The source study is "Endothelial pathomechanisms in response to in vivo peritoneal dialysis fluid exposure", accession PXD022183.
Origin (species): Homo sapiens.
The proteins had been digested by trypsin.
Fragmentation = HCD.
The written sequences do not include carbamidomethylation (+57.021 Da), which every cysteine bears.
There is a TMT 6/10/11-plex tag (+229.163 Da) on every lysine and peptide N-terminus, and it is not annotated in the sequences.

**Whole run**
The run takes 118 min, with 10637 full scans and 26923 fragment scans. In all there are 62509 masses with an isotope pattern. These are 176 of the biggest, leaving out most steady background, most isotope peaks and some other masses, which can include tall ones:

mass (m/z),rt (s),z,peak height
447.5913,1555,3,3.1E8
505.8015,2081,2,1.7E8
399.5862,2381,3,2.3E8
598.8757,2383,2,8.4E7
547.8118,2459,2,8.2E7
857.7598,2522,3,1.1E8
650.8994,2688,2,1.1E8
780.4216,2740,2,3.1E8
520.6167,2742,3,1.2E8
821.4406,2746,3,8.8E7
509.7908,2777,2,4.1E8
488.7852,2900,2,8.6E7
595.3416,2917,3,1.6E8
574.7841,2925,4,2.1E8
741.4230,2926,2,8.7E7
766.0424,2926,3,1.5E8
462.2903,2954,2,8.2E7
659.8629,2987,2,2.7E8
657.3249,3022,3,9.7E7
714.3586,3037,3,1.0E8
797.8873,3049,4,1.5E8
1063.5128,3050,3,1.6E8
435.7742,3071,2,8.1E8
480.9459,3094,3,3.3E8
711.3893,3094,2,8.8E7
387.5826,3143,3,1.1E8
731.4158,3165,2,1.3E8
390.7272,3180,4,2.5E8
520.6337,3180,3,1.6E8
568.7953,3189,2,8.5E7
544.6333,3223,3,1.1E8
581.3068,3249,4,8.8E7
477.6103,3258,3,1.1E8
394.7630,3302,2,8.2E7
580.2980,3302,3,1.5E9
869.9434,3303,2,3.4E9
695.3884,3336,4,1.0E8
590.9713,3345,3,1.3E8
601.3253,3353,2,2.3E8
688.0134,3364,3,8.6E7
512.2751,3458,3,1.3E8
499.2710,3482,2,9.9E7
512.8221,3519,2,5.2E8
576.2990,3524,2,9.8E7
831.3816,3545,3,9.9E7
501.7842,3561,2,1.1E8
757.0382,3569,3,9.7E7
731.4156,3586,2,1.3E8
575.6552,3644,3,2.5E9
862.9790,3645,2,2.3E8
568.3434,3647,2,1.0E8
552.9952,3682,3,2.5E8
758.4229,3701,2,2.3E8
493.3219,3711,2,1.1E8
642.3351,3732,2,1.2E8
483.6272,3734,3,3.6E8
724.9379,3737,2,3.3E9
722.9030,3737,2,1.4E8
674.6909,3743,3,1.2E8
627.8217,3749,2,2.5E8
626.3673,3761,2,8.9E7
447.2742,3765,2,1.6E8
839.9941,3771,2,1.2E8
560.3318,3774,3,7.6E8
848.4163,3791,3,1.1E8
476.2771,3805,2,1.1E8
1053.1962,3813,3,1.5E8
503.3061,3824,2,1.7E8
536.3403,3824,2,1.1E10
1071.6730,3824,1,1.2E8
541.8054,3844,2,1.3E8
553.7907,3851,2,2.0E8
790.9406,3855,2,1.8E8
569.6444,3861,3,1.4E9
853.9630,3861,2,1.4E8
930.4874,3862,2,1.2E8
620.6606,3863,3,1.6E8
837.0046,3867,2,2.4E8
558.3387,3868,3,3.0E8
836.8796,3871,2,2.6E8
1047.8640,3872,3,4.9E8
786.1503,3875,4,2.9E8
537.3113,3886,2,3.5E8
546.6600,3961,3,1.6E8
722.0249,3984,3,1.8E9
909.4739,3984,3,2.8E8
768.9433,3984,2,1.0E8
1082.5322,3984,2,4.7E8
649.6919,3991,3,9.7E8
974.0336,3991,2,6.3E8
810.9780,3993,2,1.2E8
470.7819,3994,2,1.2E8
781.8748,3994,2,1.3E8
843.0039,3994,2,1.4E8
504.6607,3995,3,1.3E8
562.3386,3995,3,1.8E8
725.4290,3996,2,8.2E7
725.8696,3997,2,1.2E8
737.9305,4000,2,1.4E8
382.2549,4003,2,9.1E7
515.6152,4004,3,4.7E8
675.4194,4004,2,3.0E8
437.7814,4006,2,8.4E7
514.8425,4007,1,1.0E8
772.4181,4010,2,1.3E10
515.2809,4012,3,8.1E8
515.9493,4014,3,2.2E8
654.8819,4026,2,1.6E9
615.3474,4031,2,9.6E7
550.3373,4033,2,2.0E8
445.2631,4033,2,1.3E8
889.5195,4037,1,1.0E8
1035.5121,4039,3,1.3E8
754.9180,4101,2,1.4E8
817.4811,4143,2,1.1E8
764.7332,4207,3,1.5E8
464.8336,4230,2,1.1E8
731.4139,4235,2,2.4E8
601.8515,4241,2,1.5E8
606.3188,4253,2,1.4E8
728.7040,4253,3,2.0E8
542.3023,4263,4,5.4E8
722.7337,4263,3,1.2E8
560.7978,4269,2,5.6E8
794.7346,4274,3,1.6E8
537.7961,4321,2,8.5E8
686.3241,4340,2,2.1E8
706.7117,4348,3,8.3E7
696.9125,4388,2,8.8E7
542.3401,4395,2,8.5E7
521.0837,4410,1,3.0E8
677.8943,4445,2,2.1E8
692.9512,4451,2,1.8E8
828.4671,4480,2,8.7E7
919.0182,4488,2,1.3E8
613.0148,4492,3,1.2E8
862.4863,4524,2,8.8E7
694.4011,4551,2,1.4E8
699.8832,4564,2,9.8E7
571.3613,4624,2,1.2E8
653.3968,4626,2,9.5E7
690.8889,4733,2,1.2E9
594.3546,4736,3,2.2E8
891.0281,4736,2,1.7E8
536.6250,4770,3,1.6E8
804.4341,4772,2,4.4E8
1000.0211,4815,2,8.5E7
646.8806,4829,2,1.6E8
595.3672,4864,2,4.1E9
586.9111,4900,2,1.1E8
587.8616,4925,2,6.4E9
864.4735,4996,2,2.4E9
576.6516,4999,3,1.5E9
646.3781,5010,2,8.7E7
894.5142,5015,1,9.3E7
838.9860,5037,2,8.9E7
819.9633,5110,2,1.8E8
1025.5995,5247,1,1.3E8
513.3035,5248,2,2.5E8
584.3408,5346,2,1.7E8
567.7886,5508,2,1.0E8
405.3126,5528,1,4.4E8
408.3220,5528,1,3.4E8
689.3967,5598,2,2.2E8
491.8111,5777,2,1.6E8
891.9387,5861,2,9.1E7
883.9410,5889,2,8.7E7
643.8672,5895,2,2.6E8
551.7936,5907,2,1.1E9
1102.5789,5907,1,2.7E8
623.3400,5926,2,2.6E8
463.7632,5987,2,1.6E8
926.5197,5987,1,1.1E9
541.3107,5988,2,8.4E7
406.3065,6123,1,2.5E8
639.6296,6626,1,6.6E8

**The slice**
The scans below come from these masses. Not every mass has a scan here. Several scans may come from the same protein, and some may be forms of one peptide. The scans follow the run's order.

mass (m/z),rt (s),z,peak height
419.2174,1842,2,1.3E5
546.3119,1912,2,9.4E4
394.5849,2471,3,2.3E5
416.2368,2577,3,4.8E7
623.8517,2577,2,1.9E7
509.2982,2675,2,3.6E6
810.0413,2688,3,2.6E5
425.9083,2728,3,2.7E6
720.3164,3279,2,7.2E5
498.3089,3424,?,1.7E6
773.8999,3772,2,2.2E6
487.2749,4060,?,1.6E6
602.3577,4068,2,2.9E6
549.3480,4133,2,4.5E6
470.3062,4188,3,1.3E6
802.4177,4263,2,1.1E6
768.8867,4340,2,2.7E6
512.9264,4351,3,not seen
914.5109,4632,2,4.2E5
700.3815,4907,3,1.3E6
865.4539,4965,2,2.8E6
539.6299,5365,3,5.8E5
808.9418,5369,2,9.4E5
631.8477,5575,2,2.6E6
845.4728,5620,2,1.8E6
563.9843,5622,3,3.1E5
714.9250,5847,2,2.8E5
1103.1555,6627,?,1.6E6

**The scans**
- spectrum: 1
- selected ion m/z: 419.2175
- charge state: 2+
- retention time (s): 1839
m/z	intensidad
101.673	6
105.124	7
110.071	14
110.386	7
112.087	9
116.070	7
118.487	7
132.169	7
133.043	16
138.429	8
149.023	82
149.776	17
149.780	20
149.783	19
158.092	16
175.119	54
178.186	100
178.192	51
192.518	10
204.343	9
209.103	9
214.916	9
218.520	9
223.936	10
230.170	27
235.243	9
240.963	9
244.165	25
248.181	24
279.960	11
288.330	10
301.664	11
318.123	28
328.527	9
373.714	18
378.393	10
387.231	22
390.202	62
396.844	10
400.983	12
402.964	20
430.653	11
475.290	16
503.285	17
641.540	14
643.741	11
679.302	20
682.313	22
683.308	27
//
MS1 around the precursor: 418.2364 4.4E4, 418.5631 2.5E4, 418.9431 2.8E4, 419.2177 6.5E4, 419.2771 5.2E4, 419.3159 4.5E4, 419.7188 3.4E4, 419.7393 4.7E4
Peptide: unknown

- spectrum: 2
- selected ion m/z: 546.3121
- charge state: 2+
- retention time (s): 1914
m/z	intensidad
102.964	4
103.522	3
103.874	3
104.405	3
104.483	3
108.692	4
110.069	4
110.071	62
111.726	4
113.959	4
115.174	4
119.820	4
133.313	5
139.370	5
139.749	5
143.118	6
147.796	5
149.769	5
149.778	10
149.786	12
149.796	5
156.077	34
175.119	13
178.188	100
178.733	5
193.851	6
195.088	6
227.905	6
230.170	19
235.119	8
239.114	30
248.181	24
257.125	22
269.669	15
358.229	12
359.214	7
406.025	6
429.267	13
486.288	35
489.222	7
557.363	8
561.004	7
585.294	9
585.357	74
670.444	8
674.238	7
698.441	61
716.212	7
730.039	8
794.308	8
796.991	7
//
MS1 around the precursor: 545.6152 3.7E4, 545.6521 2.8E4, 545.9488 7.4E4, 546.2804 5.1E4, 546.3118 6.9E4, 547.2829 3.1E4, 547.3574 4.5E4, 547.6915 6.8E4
Peptide: GAGAVIHTH (high)
Source protein: Methylthioribulose-1-phosphate dehydratase (APIP, Q96GX9)
Peak labels: 110.07 imm H, 156.08 y1, 230.17 intact tag, 239.11 y2-H2O, 257.13 y2, 358.23 b2, 486.29 b4, 557.36 a5, 585.36 b5, 670.44 a6, 698.44 b6

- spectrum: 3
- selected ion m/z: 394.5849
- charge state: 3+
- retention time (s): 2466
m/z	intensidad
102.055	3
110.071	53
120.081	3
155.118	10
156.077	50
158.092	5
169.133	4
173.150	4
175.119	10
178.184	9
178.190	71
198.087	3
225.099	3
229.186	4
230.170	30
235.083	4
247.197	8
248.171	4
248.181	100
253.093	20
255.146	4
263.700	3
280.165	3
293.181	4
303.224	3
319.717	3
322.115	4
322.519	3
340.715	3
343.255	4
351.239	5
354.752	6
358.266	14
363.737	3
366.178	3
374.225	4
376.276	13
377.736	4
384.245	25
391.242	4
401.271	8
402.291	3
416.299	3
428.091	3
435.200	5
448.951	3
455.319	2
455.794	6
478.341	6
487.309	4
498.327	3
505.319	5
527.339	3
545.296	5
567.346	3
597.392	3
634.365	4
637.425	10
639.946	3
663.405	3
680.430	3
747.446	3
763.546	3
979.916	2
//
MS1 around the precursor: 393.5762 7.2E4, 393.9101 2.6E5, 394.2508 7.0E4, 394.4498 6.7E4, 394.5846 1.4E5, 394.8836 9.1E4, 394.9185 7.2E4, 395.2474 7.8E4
Peptide: no peptide assigned

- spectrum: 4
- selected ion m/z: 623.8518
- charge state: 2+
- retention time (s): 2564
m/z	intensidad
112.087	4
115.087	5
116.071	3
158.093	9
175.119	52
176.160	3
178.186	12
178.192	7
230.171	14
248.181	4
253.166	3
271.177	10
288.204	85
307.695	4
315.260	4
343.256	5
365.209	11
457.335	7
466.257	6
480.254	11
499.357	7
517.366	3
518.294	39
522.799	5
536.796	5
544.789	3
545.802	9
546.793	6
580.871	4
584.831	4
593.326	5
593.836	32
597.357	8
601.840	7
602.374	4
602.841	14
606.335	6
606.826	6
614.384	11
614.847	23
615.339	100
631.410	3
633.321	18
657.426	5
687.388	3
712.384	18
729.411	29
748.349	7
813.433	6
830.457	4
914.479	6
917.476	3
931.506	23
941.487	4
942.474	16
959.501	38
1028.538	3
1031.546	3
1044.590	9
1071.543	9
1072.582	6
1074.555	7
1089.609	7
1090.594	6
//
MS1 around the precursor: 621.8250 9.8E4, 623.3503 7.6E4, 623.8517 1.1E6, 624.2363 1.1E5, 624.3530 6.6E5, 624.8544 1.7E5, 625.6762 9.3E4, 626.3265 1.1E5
Peptide: LRDDTELR (high)
Source protein: Fumarylacetoacetase (FAH, P16930)
Peak labels: 112.09 imm R-NH3, 158.09 y1-NH3, 175.12 y1, 230.17 intact tag, 271.18 y2-NH3, 288.20 y2, 315.26 a1, 343.26 b1, 365.21 b4^2, 480.25 b6^2, 499.36 b2, 518.29 y4, 536.80 b7^2, 597.36 b3-NH3, 614.38 b3, 614.85 parent-H2O^2, 615.34 parent-NH3^2, 633.32 y5, 712.38 b4-NH3, 729.41 b4, 748.35 y6, 813.43 b5-NH3, 830.46 b5, 931.51 a6, 941.49 b6-H2O, 942.47 b6-NH3, 959.50 b6, 1044.59 a7, 1072.58 b7

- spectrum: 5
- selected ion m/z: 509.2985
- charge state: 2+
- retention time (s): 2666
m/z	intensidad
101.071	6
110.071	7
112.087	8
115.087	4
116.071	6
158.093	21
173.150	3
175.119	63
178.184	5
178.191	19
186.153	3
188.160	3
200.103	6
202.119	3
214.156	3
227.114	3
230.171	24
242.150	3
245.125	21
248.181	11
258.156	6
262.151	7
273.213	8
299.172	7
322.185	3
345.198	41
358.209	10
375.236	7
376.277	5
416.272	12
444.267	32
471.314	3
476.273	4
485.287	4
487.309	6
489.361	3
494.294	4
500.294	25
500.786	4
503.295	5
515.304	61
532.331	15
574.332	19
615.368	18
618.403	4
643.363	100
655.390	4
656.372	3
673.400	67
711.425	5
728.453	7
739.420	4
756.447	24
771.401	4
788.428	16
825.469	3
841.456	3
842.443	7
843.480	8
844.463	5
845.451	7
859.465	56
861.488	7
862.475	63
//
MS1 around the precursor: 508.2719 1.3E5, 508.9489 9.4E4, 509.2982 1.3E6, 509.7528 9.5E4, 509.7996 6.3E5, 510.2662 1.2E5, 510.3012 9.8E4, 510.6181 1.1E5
Peptide: DVAQLSR (high)
Source protein: Regulator of microtubule dynamics protein 1 (RMDN1, Q96DB5)
Peak labels: 101.07 imm Q, 112.09 imm R-NH3, 158.09 y1-NH3, 175.12 y1, 200.10 int(AQ), 214.16 int(QL-CO), 230.17 intact tag, 242.15 int(QL), 245.13 y2-NH3, 262.15 y2, 299.17 int(VAQ), 345.20 b1, 358.21 y3-NH3, 375.24 y3, 416.27 a2, 444.27 b2, 485.29 y4-H2O, 487.31 a3, 500.29 parent-H2O^2, 500.79 parent-NH3^2, 503.30 y4, 515.30 b3, 574.33 y5, 615.37 a4, 643.36 b4, 655.39 y6-H2O, 656.37 y6-NH3, 673.40 y6, 728.45 a5, 739.42 b5-NH3, 756.45 b5, 825.47 b6-H2O, 843.48 b6

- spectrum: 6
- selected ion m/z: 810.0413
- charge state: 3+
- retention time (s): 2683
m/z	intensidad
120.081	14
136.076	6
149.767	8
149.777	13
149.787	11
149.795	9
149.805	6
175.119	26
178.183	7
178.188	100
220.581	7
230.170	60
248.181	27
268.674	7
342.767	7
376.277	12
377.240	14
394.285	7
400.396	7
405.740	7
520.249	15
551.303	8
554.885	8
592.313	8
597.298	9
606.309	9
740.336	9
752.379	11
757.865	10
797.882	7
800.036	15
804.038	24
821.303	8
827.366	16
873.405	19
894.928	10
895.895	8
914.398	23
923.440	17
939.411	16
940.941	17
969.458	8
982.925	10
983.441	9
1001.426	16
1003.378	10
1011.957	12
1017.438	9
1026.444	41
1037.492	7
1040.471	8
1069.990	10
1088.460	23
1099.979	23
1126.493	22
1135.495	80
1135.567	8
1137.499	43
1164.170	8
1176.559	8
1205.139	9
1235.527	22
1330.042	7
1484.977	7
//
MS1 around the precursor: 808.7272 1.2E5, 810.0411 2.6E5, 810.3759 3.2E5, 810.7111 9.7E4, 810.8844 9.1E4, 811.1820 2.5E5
Peptide: FSSSGGGGGGGRFSSSSGYGGGSSR (high)
Source protein: Keratin, type I cytoskeletal 9 (KRT9, P35527) (or a close relative), a common contaminant
Peak labels: 120.08 imm F, 136.08 imm Y, 175.12 y1, 230.17 intact tag, 377.24 b1, 520.25 y6, 551.30 b3, 597.30 b12^2, 740.34 y8, 752.38 b6, 757.87 b15^2, 804.04 parent-H2O^3, 827.37 y9, 873.41 b18^2, 895.90 y21^2, 914.40 y10, 923.44 b9, 939.41 y22^2, 982.93 y23^2, 983.44 b20^2, 1001.43 y11, 1011.96 b21^2, 1017.44 y24-H2O^2, 1026.44 y24^2, 1037.49 b11, 1040.47 b22^2, 1088.46 y12, 1176.56 b12-NH3, 1235.53 y13

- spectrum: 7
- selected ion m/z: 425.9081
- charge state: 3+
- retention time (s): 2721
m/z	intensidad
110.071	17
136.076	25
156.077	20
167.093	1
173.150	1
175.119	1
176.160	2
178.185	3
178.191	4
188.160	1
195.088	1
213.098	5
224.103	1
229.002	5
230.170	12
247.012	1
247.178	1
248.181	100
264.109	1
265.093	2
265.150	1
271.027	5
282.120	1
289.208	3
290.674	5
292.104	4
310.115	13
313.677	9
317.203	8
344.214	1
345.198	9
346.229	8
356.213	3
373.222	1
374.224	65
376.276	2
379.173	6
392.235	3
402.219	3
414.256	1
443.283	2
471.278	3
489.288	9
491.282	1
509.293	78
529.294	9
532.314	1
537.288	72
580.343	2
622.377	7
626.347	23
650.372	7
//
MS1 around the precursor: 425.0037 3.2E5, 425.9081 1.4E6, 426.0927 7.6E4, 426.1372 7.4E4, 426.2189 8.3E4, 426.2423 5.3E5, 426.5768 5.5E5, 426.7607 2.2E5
Peptide: not identified

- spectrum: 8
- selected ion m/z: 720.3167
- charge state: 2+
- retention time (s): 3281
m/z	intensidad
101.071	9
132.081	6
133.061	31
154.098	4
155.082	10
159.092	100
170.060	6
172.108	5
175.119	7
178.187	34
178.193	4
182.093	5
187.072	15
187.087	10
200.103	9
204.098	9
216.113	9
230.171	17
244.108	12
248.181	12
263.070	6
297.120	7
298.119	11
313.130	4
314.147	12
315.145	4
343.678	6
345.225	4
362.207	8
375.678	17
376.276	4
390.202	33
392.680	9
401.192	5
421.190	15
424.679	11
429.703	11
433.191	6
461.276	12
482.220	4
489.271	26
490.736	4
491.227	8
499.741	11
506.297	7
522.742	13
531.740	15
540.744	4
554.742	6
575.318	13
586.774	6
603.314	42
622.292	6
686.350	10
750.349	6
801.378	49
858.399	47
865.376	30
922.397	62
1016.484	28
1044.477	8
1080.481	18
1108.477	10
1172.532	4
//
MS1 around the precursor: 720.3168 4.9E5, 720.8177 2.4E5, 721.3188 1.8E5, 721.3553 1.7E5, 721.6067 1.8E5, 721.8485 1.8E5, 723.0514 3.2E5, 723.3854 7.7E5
Peptide: CVNM(ox)DGWQAN (high)
Source protein: S-adenosylhomocysteine hydrolase-like protein 1 (AHCYL1, O43865)
Peak labels: 101.07 imm Q, 133.06 y1, 159.09 imm W, 172.11 int(QA-CO), 187.07 y2-NH3, 200.10 int(QA), 204.10 y2, 216.11 int(GW-CO), 230.17 intact tag, 244.11 int(GW), 263.07 int(M(ox)D), 314.15 y3-H2O, 315.15 int(WQ), 362.21 a1, 390.20 b1, 461.28 a2, 489.27 b2, 575.32 a3, 603.31 b3, 686.35 b4-CH4SO, 750.35 b4, 801.38 b5-CH4SO, 858.40 b6-CH4SO, 865.38 b5, 922.40 b6, 1044.48 b7-CH4SO, 1080.48 a7, 1108.48 b7, 1172.53 b8-CH4SO

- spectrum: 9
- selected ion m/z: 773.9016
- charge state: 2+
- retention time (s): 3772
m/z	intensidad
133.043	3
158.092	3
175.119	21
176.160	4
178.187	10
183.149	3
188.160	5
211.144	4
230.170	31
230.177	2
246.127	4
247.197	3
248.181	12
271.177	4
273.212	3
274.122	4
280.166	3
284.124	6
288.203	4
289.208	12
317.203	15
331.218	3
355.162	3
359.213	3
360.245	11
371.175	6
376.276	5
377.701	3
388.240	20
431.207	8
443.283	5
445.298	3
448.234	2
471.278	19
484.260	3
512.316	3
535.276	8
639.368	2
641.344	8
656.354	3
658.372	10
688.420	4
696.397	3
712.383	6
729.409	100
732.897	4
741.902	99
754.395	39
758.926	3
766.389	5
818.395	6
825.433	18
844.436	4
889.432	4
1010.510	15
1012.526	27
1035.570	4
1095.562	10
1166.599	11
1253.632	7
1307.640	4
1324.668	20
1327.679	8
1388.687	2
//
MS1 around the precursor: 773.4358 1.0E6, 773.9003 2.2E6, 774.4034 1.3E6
Peptide: SAM(ox)PADAPLCLR (high)
Source protein: Fibromodulin (FMOD, Q06828)
Peak labels: 133.04 imm C(cam), 158.09 y1-NH3, 175.12 y1, 230.17 intact tag, 271.18 y2-NH3, 284.12 int(PAD), 288.20 y2, 289.21 a1, 317.20 b1, 355.16 int(PADA), 360.25 a2, 371.18 int(PLC), 388.24 b2, 431.21 y3-NH3, 448.23 y3, 471.28 b3-CH4SO, 484.26 int(PLCL), 535.28 b3, 639.37 b5-CH4SO, 641.34 y5-NH3, 658.37 y5, 712.38 y6-NH3, 729.41 y6, 741.90 parent-CH4SO^2, 754.40 b6-CH4SO, 818.40 b6, 825.43 b7-CH4SO, 844.44 y7, 889.43 b7, 1012.53 y9, 1035.57 b9-CH4SO, 1095.56 y10-CH4SO, 1166.60 y11-CH4SO

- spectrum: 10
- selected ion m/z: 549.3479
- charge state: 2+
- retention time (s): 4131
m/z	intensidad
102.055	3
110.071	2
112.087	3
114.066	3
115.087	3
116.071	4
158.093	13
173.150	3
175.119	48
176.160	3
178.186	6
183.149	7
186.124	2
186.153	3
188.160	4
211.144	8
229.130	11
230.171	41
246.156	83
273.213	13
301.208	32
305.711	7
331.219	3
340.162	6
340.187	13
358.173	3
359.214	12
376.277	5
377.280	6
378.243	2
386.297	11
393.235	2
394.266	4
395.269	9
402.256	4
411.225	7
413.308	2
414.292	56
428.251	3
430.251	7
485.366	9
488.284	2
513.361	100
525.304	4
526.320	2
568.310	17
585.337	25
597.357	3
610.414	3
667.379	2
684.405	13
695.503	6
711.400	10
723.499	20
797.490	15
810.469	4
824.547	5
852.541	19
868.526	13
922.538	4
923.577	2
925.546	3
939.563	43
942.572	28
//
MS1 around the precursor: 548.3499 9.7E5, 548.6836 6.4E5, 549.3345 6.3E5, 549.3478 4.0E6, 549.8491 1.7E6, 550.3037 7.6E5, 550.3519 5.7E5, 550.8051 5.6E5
Peptide: AIVPLEAR (high)
Source protein: Transcription elongation regulator 1 (TCERG1, O14776)
Peak labels: 102.06 imm E, 112.09 imm R-NH3, 158.09 y1-NH3, 175.12 y1, 183.15 int(PL-CO), 211.14 int(PL), 229.13 y2-NH3, 230.17 intact tag, 246.16 y2, 273.21 a1, 301.21 b1, 340.19 int(PLE), 358.17 y3-NH3, 386.30 a2, 411.23 int(PLEA), 414.29 b2, 485.37 a3, 488.28 y4, 513.36 b3, 568.31 y5-NH3, 585.34 y5, 610.41 b4, 667.38 y6-NH3, 684.41 y6, 695.50 a5, 723.50 b5, 797.49 y7, 824.55 a6, 852.54 b6, 923.58 b7

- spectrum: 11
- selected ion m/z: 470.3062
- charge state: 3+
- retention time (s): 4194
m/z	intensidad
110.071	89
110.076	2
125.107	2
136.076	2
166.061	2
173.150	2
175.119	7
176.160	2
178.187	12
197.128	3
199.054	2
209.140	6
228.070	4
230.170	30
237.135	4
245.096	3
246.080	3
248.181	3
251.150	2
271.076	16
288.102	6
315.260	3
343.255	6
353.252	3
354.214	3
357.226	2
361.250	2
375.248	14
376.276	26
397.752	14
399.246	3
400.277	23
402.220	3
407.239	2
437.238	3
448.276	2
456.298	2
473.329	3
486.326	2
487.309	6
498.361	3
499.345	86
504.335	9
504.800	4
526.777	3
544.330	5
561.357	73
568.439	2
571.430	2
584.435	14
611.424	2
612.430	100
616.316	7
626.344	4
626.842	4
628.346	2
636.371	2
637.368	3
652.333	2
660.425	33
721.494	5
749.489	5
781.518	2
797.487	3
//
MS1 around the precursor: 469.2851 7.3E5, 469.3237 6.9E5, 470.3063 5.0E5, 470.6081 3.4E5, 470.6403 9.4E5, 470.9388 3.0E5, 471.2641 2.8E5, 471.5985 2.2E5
Peptide: LGVLHVGQK (high)
Source protein: Phosphatidylinositol-3-phosphatase SAC1 (SACM1L, Q9NTJ5)
Peak labels: 110.07 imm H, 209.14 int(HV-CO), 230.17 intact tag, 237.14 int(HV), 251.15 int(LH), 315.26 a1, 343.26 b1, 375.25 b5^2, 376.28 y1, 399.25 y5^2, 400.28 b2, 407.24 int(GVLH), 486.33 y2-H2O, 487.31 y2-NH3, 499.35 b3, 504.34 y2, 544.33 y3-NH3, 561.36 y3, 584.44 a4, 612.43 b4, 660.43 y4, 721.49 a5, 749.49 b5, 797.49 y5

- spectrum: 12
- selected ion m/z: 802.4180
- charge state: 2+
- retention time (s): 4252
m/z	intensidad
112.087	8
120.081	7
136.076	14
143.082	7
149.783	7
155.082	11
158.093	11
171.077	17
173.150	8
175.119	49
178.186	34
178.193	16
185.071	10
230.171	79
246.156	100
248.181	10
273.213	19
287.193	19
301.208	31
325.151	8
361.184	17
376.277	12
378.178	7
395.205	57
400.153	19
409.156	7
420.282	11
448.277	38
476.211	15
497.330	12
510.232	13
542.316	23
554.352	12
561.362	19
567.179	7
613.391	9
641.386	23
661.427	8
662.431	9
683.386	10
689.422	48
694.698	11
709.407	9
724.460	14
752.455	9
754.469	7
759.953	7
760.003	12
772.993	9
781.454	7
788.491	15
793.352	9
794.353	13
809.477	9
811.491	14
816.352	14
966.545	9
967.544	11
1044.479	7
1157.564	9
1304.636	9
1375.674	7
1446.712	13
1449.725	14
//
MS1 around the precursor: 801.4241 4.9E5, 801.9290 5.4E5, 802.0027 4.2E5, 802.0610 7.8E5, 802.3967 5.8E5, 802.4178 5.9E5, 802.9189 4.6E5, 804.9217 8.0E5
Peptide: AFIQVPQDDDAR (high)
Source protein: Staphylococcal nuclease domain-containing protein 1 (SND1, Q7KZF4)
Peak labels: 112.09 imm R-NH3, 120.08 imm F, 158.09 y1-NH3, 175.12 y1, 230.17 intact tag, 246.16 y2, 273.21 a1, 301.21 b1, 361.18 y3, 420.28 a2, 448.28 b2, 476.21 y4, 561.36 b3, 661.43 a4, 689.42 b4, 788.49 b5, 816.35 y7

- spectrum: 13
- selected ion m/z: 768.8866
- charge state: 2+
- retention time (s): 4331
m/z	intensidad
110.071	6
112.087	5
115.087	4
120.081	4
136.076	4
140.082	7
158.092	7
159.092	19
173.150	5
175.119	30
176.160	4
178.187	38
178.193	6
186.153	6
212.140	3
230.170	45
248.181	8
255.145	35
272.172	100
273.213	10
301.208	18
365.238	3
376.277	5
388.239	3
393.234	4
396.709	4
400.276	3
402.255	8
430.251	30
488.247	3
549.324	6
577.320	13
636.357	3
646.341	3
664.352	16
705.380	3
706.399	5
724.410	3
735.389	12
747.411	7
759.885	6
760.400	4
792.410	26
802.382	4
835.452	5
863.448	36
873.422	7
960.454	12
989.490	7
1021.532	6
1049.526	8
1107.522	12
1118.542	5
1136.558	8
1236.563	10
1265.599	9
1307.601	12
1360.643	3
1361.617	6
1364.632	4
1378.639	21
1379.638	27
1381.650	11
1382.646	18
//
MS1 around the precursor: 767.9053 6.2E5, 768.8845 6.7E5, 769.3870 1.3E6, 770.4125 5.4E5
Peptide: AEFSAGAWSEPR (high)
Source protein: ADP-ribosylation factor-like protein 6-interacting protein 6 (ARL6IP6, Q8N6S5)
Peak labels: 112.09 imm R-NH3, 120.08 imm F, 158.09 y1-NH3, 159.09 imm W, 175.12 y1, 230.17 intact tag, 255.15 y2-NH3, 272.17 y2, 273.21 a1, 301.21 b1, 402.26 a2, 430.25 b2, 488.25 y4, 549.32 a3, 577.32 b3, 636.36 a4, 646.34 b4-H2O, 664.35 b4, 735.39 b5, 759.89 parent-H2O^2, 792.41 b6, 802.38 y7, 835.45 a7, 863.45 b7, 873.42 y8, 960.45 y9, 1021.53 a8, 1049.53 b8, 1107.52 y10, 1118.54 b9-H2O, 1136.56 b9, 1236.56 y11, 1265.60 b10

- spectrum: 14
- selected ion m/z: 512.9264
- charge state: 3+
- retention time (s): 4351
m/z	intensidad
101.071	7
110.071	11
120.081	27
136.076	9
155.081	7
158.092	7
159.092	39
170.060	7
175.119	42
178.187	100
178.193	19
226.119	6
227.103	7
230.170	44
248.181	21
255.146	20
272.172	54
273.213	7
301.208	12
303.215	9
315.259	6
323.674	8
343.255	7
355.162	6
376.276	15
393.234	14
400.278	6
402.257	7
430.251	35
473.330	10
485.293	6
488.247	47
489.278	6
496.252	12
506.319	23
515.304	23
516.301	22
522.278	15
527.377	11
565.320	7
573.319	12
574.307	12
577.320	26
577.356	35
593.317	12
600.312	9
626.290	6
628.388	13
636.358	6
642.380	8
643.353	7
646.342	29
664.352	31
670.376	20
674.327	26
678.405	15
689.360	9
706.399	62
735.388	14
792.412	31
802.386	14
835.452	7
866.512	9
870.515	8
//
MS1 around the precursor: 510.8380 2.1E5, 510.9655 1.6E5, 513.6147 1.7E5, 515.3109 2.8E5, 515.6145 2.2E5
The same neutral mass as scan 13, in a different charge state and at about the same time. The peaks in common include scan 13's b3, b4, b5, b6, y1, y2, y4 and y7.
Peptide: AEFSAGAWSEPR (high)
Source protein: ADP-ribosylation factor-like protein 6-interacting protein 6 (ARL6IP6, Q8N6S5)
Peak labels: 120.08 imm F, 158.09 y1-NH3, 159.09 imm W, 175.12 y1, 227.10 int(EP), 230.17 intact tag, 255.15 y2-NH3, 272.17 y2, 273.21 a1, 301.21 b1, 402.26 a2, 430.25 b2, 488.25 y4, 577.32 b3, 636.36 a4, 646.34 b4-H2O, 664.35 b4, 674.33 y5, 735.39 b5, 792.41 b6, 802.39 y7

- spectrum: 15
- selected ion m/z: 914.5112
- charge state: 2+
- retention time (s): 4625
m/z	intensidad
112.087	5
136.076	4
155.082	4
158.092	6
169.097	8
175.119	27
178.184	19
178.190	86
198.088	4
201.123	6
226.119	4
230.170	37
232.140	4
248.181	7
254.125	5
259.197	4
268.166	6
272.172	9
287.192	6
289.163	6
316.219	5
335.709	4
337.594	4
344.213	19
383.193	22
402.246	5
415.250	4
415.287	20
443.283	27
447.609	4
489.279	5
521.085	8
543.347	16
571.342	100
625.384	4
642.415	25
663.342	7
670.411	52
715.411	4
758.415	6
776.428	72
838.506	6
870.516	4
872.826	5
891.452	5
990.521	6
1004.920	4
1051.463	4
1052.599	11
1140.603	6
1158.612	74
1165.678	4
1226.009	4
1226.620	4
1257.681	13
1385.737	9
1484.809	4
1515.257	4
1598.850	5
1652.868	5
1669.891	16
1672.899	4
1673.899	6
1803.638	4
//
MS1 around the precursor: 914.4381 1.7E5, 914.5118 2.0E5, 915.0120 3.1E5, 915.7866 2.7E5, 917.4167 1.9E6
Peptide: GGVQVPAVDISSSLGGR (high)
Source protein: Neuroblast differentiation-associated protein AHNAK (AHNAK, Q09666)
Peak labels: 112.09 imm R-NH3, 158.09 y1-NH3, 169.10 int(PA), 175.12 y1, 201.12 int(IS), 230.17 intact tag, 232.14 y2, 259.20 a1, 268.17 int(VPA), 287.19 b1, 289.16 y3, 316.22 a2, 344.21 b2, 383.19 int(PAVD), 402.25 y4, 415.29 a3, 443.28 b3, 489.28 y5, 543.35 a4, 571.34 b4, 642.42 a5, 663.34 y7, 670.41 b5, 758.42 y8-H2O, 776.43 y8, 838.51 b7, 891.45 y9, 990.52 y10, 1052.60 b9, 1140.60 y12-H2O, 1158.61 y12, 1165.68 b10, 1257.68 y13, 1385.74 y14, 1484.81 y15

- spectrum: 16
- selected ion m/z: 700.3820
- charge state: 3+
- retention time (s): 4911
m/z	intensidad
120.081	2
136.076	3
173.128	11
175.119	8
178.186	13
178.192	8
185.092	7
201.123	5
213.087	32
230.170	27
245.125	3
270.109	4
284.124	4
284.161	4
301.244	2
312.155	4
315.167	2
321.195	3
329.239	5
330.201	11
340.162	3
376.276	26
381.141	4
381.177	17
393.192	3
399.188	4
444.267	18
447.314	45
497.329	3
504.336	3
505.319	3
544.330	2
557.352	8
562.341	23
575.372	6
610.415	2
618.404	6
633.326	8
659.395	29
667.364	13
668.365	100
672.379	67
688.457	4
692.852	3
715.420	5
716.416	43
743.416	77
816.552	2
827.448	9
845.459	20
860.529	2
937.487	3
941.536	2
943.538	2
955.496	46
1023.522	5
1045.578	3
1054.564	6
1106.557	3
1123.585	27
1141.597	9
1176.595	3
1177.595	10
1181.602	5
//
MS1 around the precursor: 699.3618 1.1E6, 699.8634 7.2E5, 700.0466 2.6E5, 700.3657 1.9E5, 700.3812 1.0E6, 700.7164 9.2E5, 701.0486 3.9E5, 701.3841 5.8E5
Peptide: VDIDAPDVSIEGPDAK (high)
Source protein: Neuroblast differentiation-associated protein AHNAK (AHNAK, Q09666)
Peak labels: 173.13 int(SI-CO), 185.09 int(PD-CO), 201.12 int(SI), 213.09 int(PD), 230.17 intact tag, 270.11 int(GPD), 284.12 int(DAP), 301.24 a1, 312.16 int(PDV), 321.20 y4-H2O^2, 329.24 b1, 330.20 y4^2, 376.28 y1, 399.19 int(PDVS), 444.27 b2, 447.31 y2, 544.33 y3-H2O, 557.35 b3, 562.34 y3, 659.40 y4, 672.38 b4, 715.42 a5, 716.42 y5, 743.42 b5, 827.45 y6-H2O, 845.46 y6, 937.49 b7-H2O, 955.50 b7, 1045.58 y8, 1054.56 b8, 1123.59 b9-H2O, 1141.60 b9

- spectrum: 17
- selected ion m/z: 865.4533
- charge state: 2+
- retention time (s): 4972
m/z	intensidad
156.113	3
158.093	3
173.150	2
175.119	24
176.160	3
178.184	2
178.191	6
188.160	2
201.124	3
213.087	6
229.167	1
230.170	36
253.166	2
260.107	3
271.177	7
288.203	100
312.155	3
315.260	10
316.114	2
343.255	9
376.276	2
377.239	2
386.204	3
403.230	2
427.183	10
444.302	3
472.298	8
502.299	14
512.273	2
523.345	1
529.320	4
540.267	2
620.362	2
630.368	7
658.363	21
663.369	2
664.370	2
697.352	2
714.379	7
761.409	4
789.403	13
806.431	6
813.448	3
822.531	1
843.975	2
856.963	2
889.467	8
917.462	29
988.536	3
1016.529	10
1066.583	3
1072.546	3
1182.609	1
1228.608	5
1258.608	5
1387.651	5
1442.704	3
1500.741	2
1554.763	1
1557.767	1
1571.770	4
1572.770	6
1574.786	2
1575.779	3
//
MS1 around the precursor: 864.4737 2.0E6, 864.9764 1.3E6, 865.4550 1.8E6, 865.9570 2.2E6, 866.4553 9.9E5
Peptide: IEGEMQVPDVDIR (high)
Source protein: Neuroblast differentiation-associated protein AHNAK (AHNAK, Q09666)
Peak labels: 158.09 y1-NH3, 175.12 y1, 213.09 int(PD), 230.17 intact tag, 260.11 int(MQ), 271.18 y2-NH3, 288.20 y2, 312.16 int(VPD), 315.26 a1, 316.11 int(EGE), 343.26 b1, 386.20 y3-NH3, 403.23 y3, 427.18 int(PDVD), 444.30 a2, 472.30 b2, 502.30 y4, 529.32 b3, 540.27 int(PDVDI), 630.37 a4, 658.36 b4, 697.35 y6-NH3, 714.38 y6, 761.41 a5, 789.40 b5, 813.45 y7, 889.47 a6, 917.46 b6, 988.54 a7, 1016.53 b7, 1072.55 y9, 1228.61 b9, 1258.61 y11, 1387.65 y12, 1442.70 b11

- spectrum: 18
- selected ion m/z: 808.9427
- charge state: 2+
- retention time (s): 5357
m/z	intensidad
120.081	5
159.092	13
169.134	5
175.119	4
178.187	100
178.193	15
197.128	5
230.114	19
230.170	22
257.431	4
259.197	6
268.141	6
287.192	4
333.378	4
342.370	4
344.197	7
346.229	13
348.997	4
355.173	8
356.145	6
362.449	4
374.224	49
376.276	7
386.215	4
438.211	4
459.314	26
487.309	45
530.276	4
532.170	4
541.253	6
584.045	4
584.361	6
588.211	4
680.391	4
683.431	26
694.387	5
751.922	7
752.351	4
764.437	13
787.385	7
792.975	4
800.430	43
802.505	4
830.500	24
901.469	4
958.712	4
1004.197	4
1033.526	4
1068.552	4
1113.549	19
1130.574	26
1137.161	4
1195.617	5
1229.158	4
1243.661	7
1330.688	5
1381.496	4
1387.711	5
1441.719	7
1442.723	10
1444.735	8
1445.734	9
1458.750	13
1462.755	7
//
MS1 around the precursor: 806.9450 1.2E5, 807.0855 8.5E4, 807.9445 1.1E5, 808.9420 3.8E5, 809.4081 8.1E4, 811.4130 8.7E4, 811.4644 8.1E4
Peptide: GSIPVFWSQRPN (high)
Source protein: Phosphatidylinositol-3-phosphatase SAC1 (SACM1L, Q9NTJ5)
Peak labels: 120.08 imm F, 159.09 imm W, 169.13 int(PV-CO), 197.13 int(PV), 230.11 y2, 230.17 intact tag, 259.20 a1, 287.19 b1, 344.20 int(PVF), 346.23 a2, 374.22 b2, 386.22 y3, 459.31 a3, 487.31 b3, 530.28 int(PVFW), 584.36 b4, 683.43 b5, 694.39 b10^2, 787.39 y6, 800.43 parent-NH3^2, 802.51 a6, 830.50 b6, 1033.53 y8, 1113.55 y9-NH3, 1130.57 y9, 1243.66 y10, 1330.69 y11

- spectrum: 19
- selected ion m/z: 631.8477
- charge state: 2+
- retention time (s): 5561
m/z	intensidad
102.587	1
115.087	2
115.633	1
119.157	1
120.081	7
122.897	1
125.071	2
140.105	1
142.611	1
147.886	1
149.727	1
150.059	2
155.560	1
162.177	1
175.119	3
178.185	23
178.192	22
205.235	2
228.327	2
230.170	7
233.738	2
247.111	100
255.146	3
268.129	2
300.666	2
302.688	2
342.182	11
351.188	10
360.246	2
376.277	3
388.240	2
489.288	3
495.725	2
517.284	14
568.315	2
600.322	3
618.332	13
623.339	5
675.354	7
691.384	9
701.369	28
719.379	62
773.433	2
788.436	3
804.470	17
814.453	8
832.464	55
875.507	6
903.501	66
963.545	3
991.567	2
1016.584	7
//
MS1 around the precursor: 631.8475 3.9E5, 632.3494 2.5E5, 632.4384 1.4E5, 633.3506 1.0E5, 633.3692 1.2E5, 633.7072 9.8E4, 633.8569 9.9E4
Peptide: GTETTLALPM (high)
Source protein: Collagen alpha-1(XIV) chain (COL14A1, Q05707)
Peak labels: 150.06 y1, 230.17 intact tag, 247.11 y2, 360.25 a2, 388.24 b2, 489.29 a3, 517.28 b3, 600.32 b4-H2O, 618.33 b4, 623.34 parent-NH3^2, 691.38 a5, 701.37 b5-H2O, 719.38 b5, 804.47 a6, 814.45 b6-H2O, 832.46 b6, 875.51 a7, 903.50 b7, 1016.58 b8

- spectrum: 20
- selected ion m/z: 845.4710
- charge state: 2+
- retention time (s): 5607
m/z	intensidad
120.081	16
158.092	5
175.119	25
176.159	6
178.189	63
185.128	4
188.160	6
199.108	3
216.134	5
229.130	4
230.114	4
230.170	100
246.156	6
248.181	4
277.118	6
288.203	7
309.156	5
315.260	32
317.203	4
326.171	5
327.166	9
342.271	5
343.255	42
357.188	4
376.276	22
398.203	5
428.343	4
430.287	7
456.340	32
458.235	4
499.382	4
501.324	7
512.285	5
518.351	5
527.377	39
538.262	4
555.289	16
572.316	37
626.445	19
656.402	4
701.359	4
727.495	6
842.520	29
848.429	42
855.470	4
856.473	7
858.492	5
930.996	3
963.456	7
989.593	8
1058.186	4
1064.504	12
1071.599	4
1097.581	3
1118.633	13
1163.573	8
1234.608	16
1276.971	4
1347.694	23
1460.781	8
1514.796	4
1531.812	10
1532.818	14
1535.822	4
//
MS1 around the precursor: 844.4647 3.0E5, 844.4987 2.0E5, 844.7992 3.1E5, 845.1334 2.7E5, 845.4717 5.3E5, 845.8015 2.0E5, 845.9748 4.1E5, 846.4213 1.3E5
Peptide: ILAVTDFEPTQAR (high)
Source protein: Endoplasmic reticulum aminopeptidase 2 (ERAP2, Q6P179)
Peak labels: 120.08 imm F, 158.09 y1-NH3, 175.12 y1, 185.13 int(LA), 199.11 int(PT), 229.13 y2-NH3, 230.11 int(TQ), 230.17 intact tag, 246.16 y2, 277.12 int(FE), 309.16 int(PTQ-H2O), 315.26 a1, 327.17 int(PTQ), 343.26 b1, 357.19 y3-NH3, 398.20 int(PTQA), 428.34 a2, 456.34 b2, 458.24 y4-NH3, 499.38 a3, 527.38 b3, 555.29 y5-NH3, 572.32 y5, 626.45 b4, 701.36 y6, 727.50 b5, 842.52 b6, 848.43 y7, 963.46 y8, 989.59 b7, 1064.50 y9, 1118.63 b8, 1163.57 y10, 1234.61 y11, 1347.69 y12

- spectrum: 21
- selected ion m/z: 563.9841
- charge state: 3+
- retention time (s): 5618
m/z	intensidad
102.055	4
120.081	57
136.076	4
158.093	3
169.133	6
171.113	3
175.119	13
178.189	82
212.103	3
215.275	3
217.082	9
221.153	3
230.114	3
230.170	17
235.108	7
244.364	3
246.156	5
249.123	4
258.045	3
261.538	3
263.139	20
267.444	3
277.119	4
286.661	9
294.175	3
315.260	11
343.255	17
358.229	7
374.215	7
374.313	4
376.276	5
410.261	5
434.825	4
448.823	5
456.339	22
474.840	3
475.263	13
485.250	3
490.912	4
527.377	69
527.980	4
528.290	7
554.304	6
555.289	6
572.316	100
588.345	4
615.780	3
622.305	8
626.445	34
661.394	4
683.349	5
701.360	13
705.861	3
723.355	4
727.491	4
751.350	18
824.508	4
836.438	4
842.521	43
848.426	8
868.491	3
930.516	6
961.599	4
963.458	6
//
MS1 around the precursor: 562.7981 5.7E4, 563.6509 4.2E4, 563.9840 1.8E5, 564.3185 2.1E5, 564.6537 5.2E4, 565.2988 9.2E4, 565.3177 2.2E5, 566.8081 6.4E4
Same neutral mass as scan 20, in a different charge state and at about the same time. The peaks in common include scan 20's b5, b6, y1, y2, y5, y6, y7 and y8.
Peptide: ILAVTDFEPTQAR (high)
Source protein: Endoplasmic reticulum aminopeptidase 2 (ERAP2, Q6P179)
Peak labels: 102.06 imm E, 120.08 imm F, 158.09 y1-NH3, 171.11 int(AV), 175.12 y1, 212.10 int(TQ-H2O), 217.08 int(TD), 230.11 int(TQ), 230.17 intact tag, 246.16 y2, 249.12 int(FE-CO), 277.12 int(FE), 286.66 y5^2, 315.26 a1, 343.26 b1, 374.22 y3, 456.34 b2, 475.26 y4, 527.38 b3, 554.30 y5-H2O, 555.29 y5-NH3, 572.32 y5, 626.45 b4, 683.35 y6-H2O, 701.36 y6, 727.49 b5, 824.51 b6-H2O, 842.52 b6, 848.43 y7, 963.46 y8

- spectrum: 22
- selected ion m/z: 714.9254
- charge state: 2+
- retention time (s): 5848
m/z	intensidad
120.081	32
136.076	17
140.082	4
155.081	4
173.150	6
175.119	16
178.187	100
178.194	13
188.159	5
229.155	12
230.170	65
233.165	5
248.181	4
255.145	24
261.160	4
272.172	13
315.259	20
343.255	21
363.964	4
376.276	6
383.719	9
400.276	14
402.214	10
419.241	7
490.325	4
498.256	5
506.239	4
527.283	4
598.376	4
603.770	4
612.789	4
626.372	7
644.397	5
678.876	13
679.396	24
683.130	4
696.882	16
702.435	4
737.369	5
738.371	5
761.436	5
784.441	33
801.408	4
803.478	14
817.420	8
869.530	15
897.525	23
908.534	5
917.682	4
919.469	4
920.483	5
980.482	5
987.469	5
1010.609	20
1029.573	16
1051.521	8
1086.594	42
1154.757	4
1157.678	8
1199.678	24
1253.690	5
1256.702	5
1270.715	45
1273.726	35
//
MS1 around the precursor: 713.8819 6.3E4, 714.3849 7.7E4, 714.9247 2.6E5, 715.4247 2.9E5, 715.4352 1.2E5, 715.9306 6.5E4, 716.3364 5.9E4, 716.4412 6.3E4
Peptide: LGPETGLLFPR (high)
Source protein: Methionine--tRNA ligase, mitochondrial (MARS2, Q96GW9)
Peak labels: 120.08 imm F, 175.12 y1, 230.17 intact tag, 255.15 y2-NH3, 272.17 y2, 315.26 a1, 343.26 b1, 400.28 b2, 402.21 y3-NH3, 419.24 y3, 498.26 int(PETGL), 598.38 a4, 626.37 b4, 702.44 y6, 784.44 b6, 803.48 y7, 869.53 a7, 897.53 b7, 1010.61 b8, 1029.57 y9, 1086.59 y10, 1157.68 b9

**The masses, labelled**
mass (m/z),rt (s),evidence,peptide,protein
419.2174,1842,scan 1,no label,-
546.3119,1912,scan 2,GAGAVIHTH,APIP
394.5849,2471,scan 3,no label,-
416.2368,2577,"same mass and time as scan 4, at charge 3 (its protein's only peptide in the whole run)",LRDDTELR,FAH (rests on one peptide)
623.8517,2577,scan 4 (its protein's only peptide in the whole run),LRDDTELR,FAH (rests on one peptide)
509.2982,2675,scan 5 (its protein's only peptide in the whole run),DVAQLSR,RMDN1 (rests on one peptide)
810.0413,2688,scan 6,FSSSGGGGGGGRFSSSSGYGGGSSR,"KRT9 (or a close relative), a contaminant"
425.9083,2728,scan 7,no label,-
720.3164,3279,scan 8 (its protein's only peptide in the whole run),CVNM(ox)DGWQAN,AHCYL1 (rests on one peptide)
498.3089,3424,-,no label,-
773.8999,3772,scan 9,SAM(ox)PADAPLCLR,FMOD
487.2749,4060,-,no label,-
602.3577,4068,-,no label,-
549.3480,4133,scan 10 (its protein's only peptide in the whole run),AIVPLEAR,TCERG1 (rests on one peptide)
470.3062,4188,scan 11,LGVLHVGQK,SACM1L
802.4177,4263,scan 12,AFIQVPQDDDAR,SND1
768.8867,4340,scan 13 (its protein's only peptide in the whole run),AEFSAGAWSEPR,ARL6IP6 (rests on one peptide)
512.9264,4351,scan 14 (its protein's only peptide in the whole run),AEFSAGAWSEPR,ARL6IP6 (rests on one peptide)
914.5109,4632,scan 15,GGVQVPAVDISSSLGGR,AHNAK
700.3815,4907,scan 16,VDIDAPDVSIEGPDAK,AHNAK
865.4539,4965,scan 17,IEGEMQVPDVDIR,AHNAK
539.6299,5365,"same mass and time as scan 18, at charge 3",GSIPVFWSQRPN,SACM1L
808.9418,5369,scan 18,GSIPVFWSQRPN,SACM1L
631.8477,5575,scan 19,GTETTLALPM,COL14A1
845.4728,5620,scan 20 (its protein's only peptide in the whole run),ILAVTDFEPTQAR,ERAP2 (rests on one peptide)
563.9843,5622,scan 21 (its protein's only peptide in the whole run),ILAVTDFEPTQAR,ERAP2 (rests on one peptide)
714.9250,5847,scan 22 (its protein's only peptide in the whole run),LGPETGLLFPR,MARS2 (rests on one peptide)
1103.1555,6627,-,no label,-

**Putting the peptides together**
- Scans 11 and 18: 2 peptides of Phosphatidylinositol-3-phosphatase SAC1 (SACM1L, Q9NTJ5). These scans cover residues 258-269 and 415-423 of its 587 residues.
- Scans 15, 16 and 17: 3 peptides of Neuroblast differentiation-associated protein AHNAK (AHNAK, Q09666). These scans cover residues 271-287, 1092-1104 and 4352-4367 of its 5890 residues.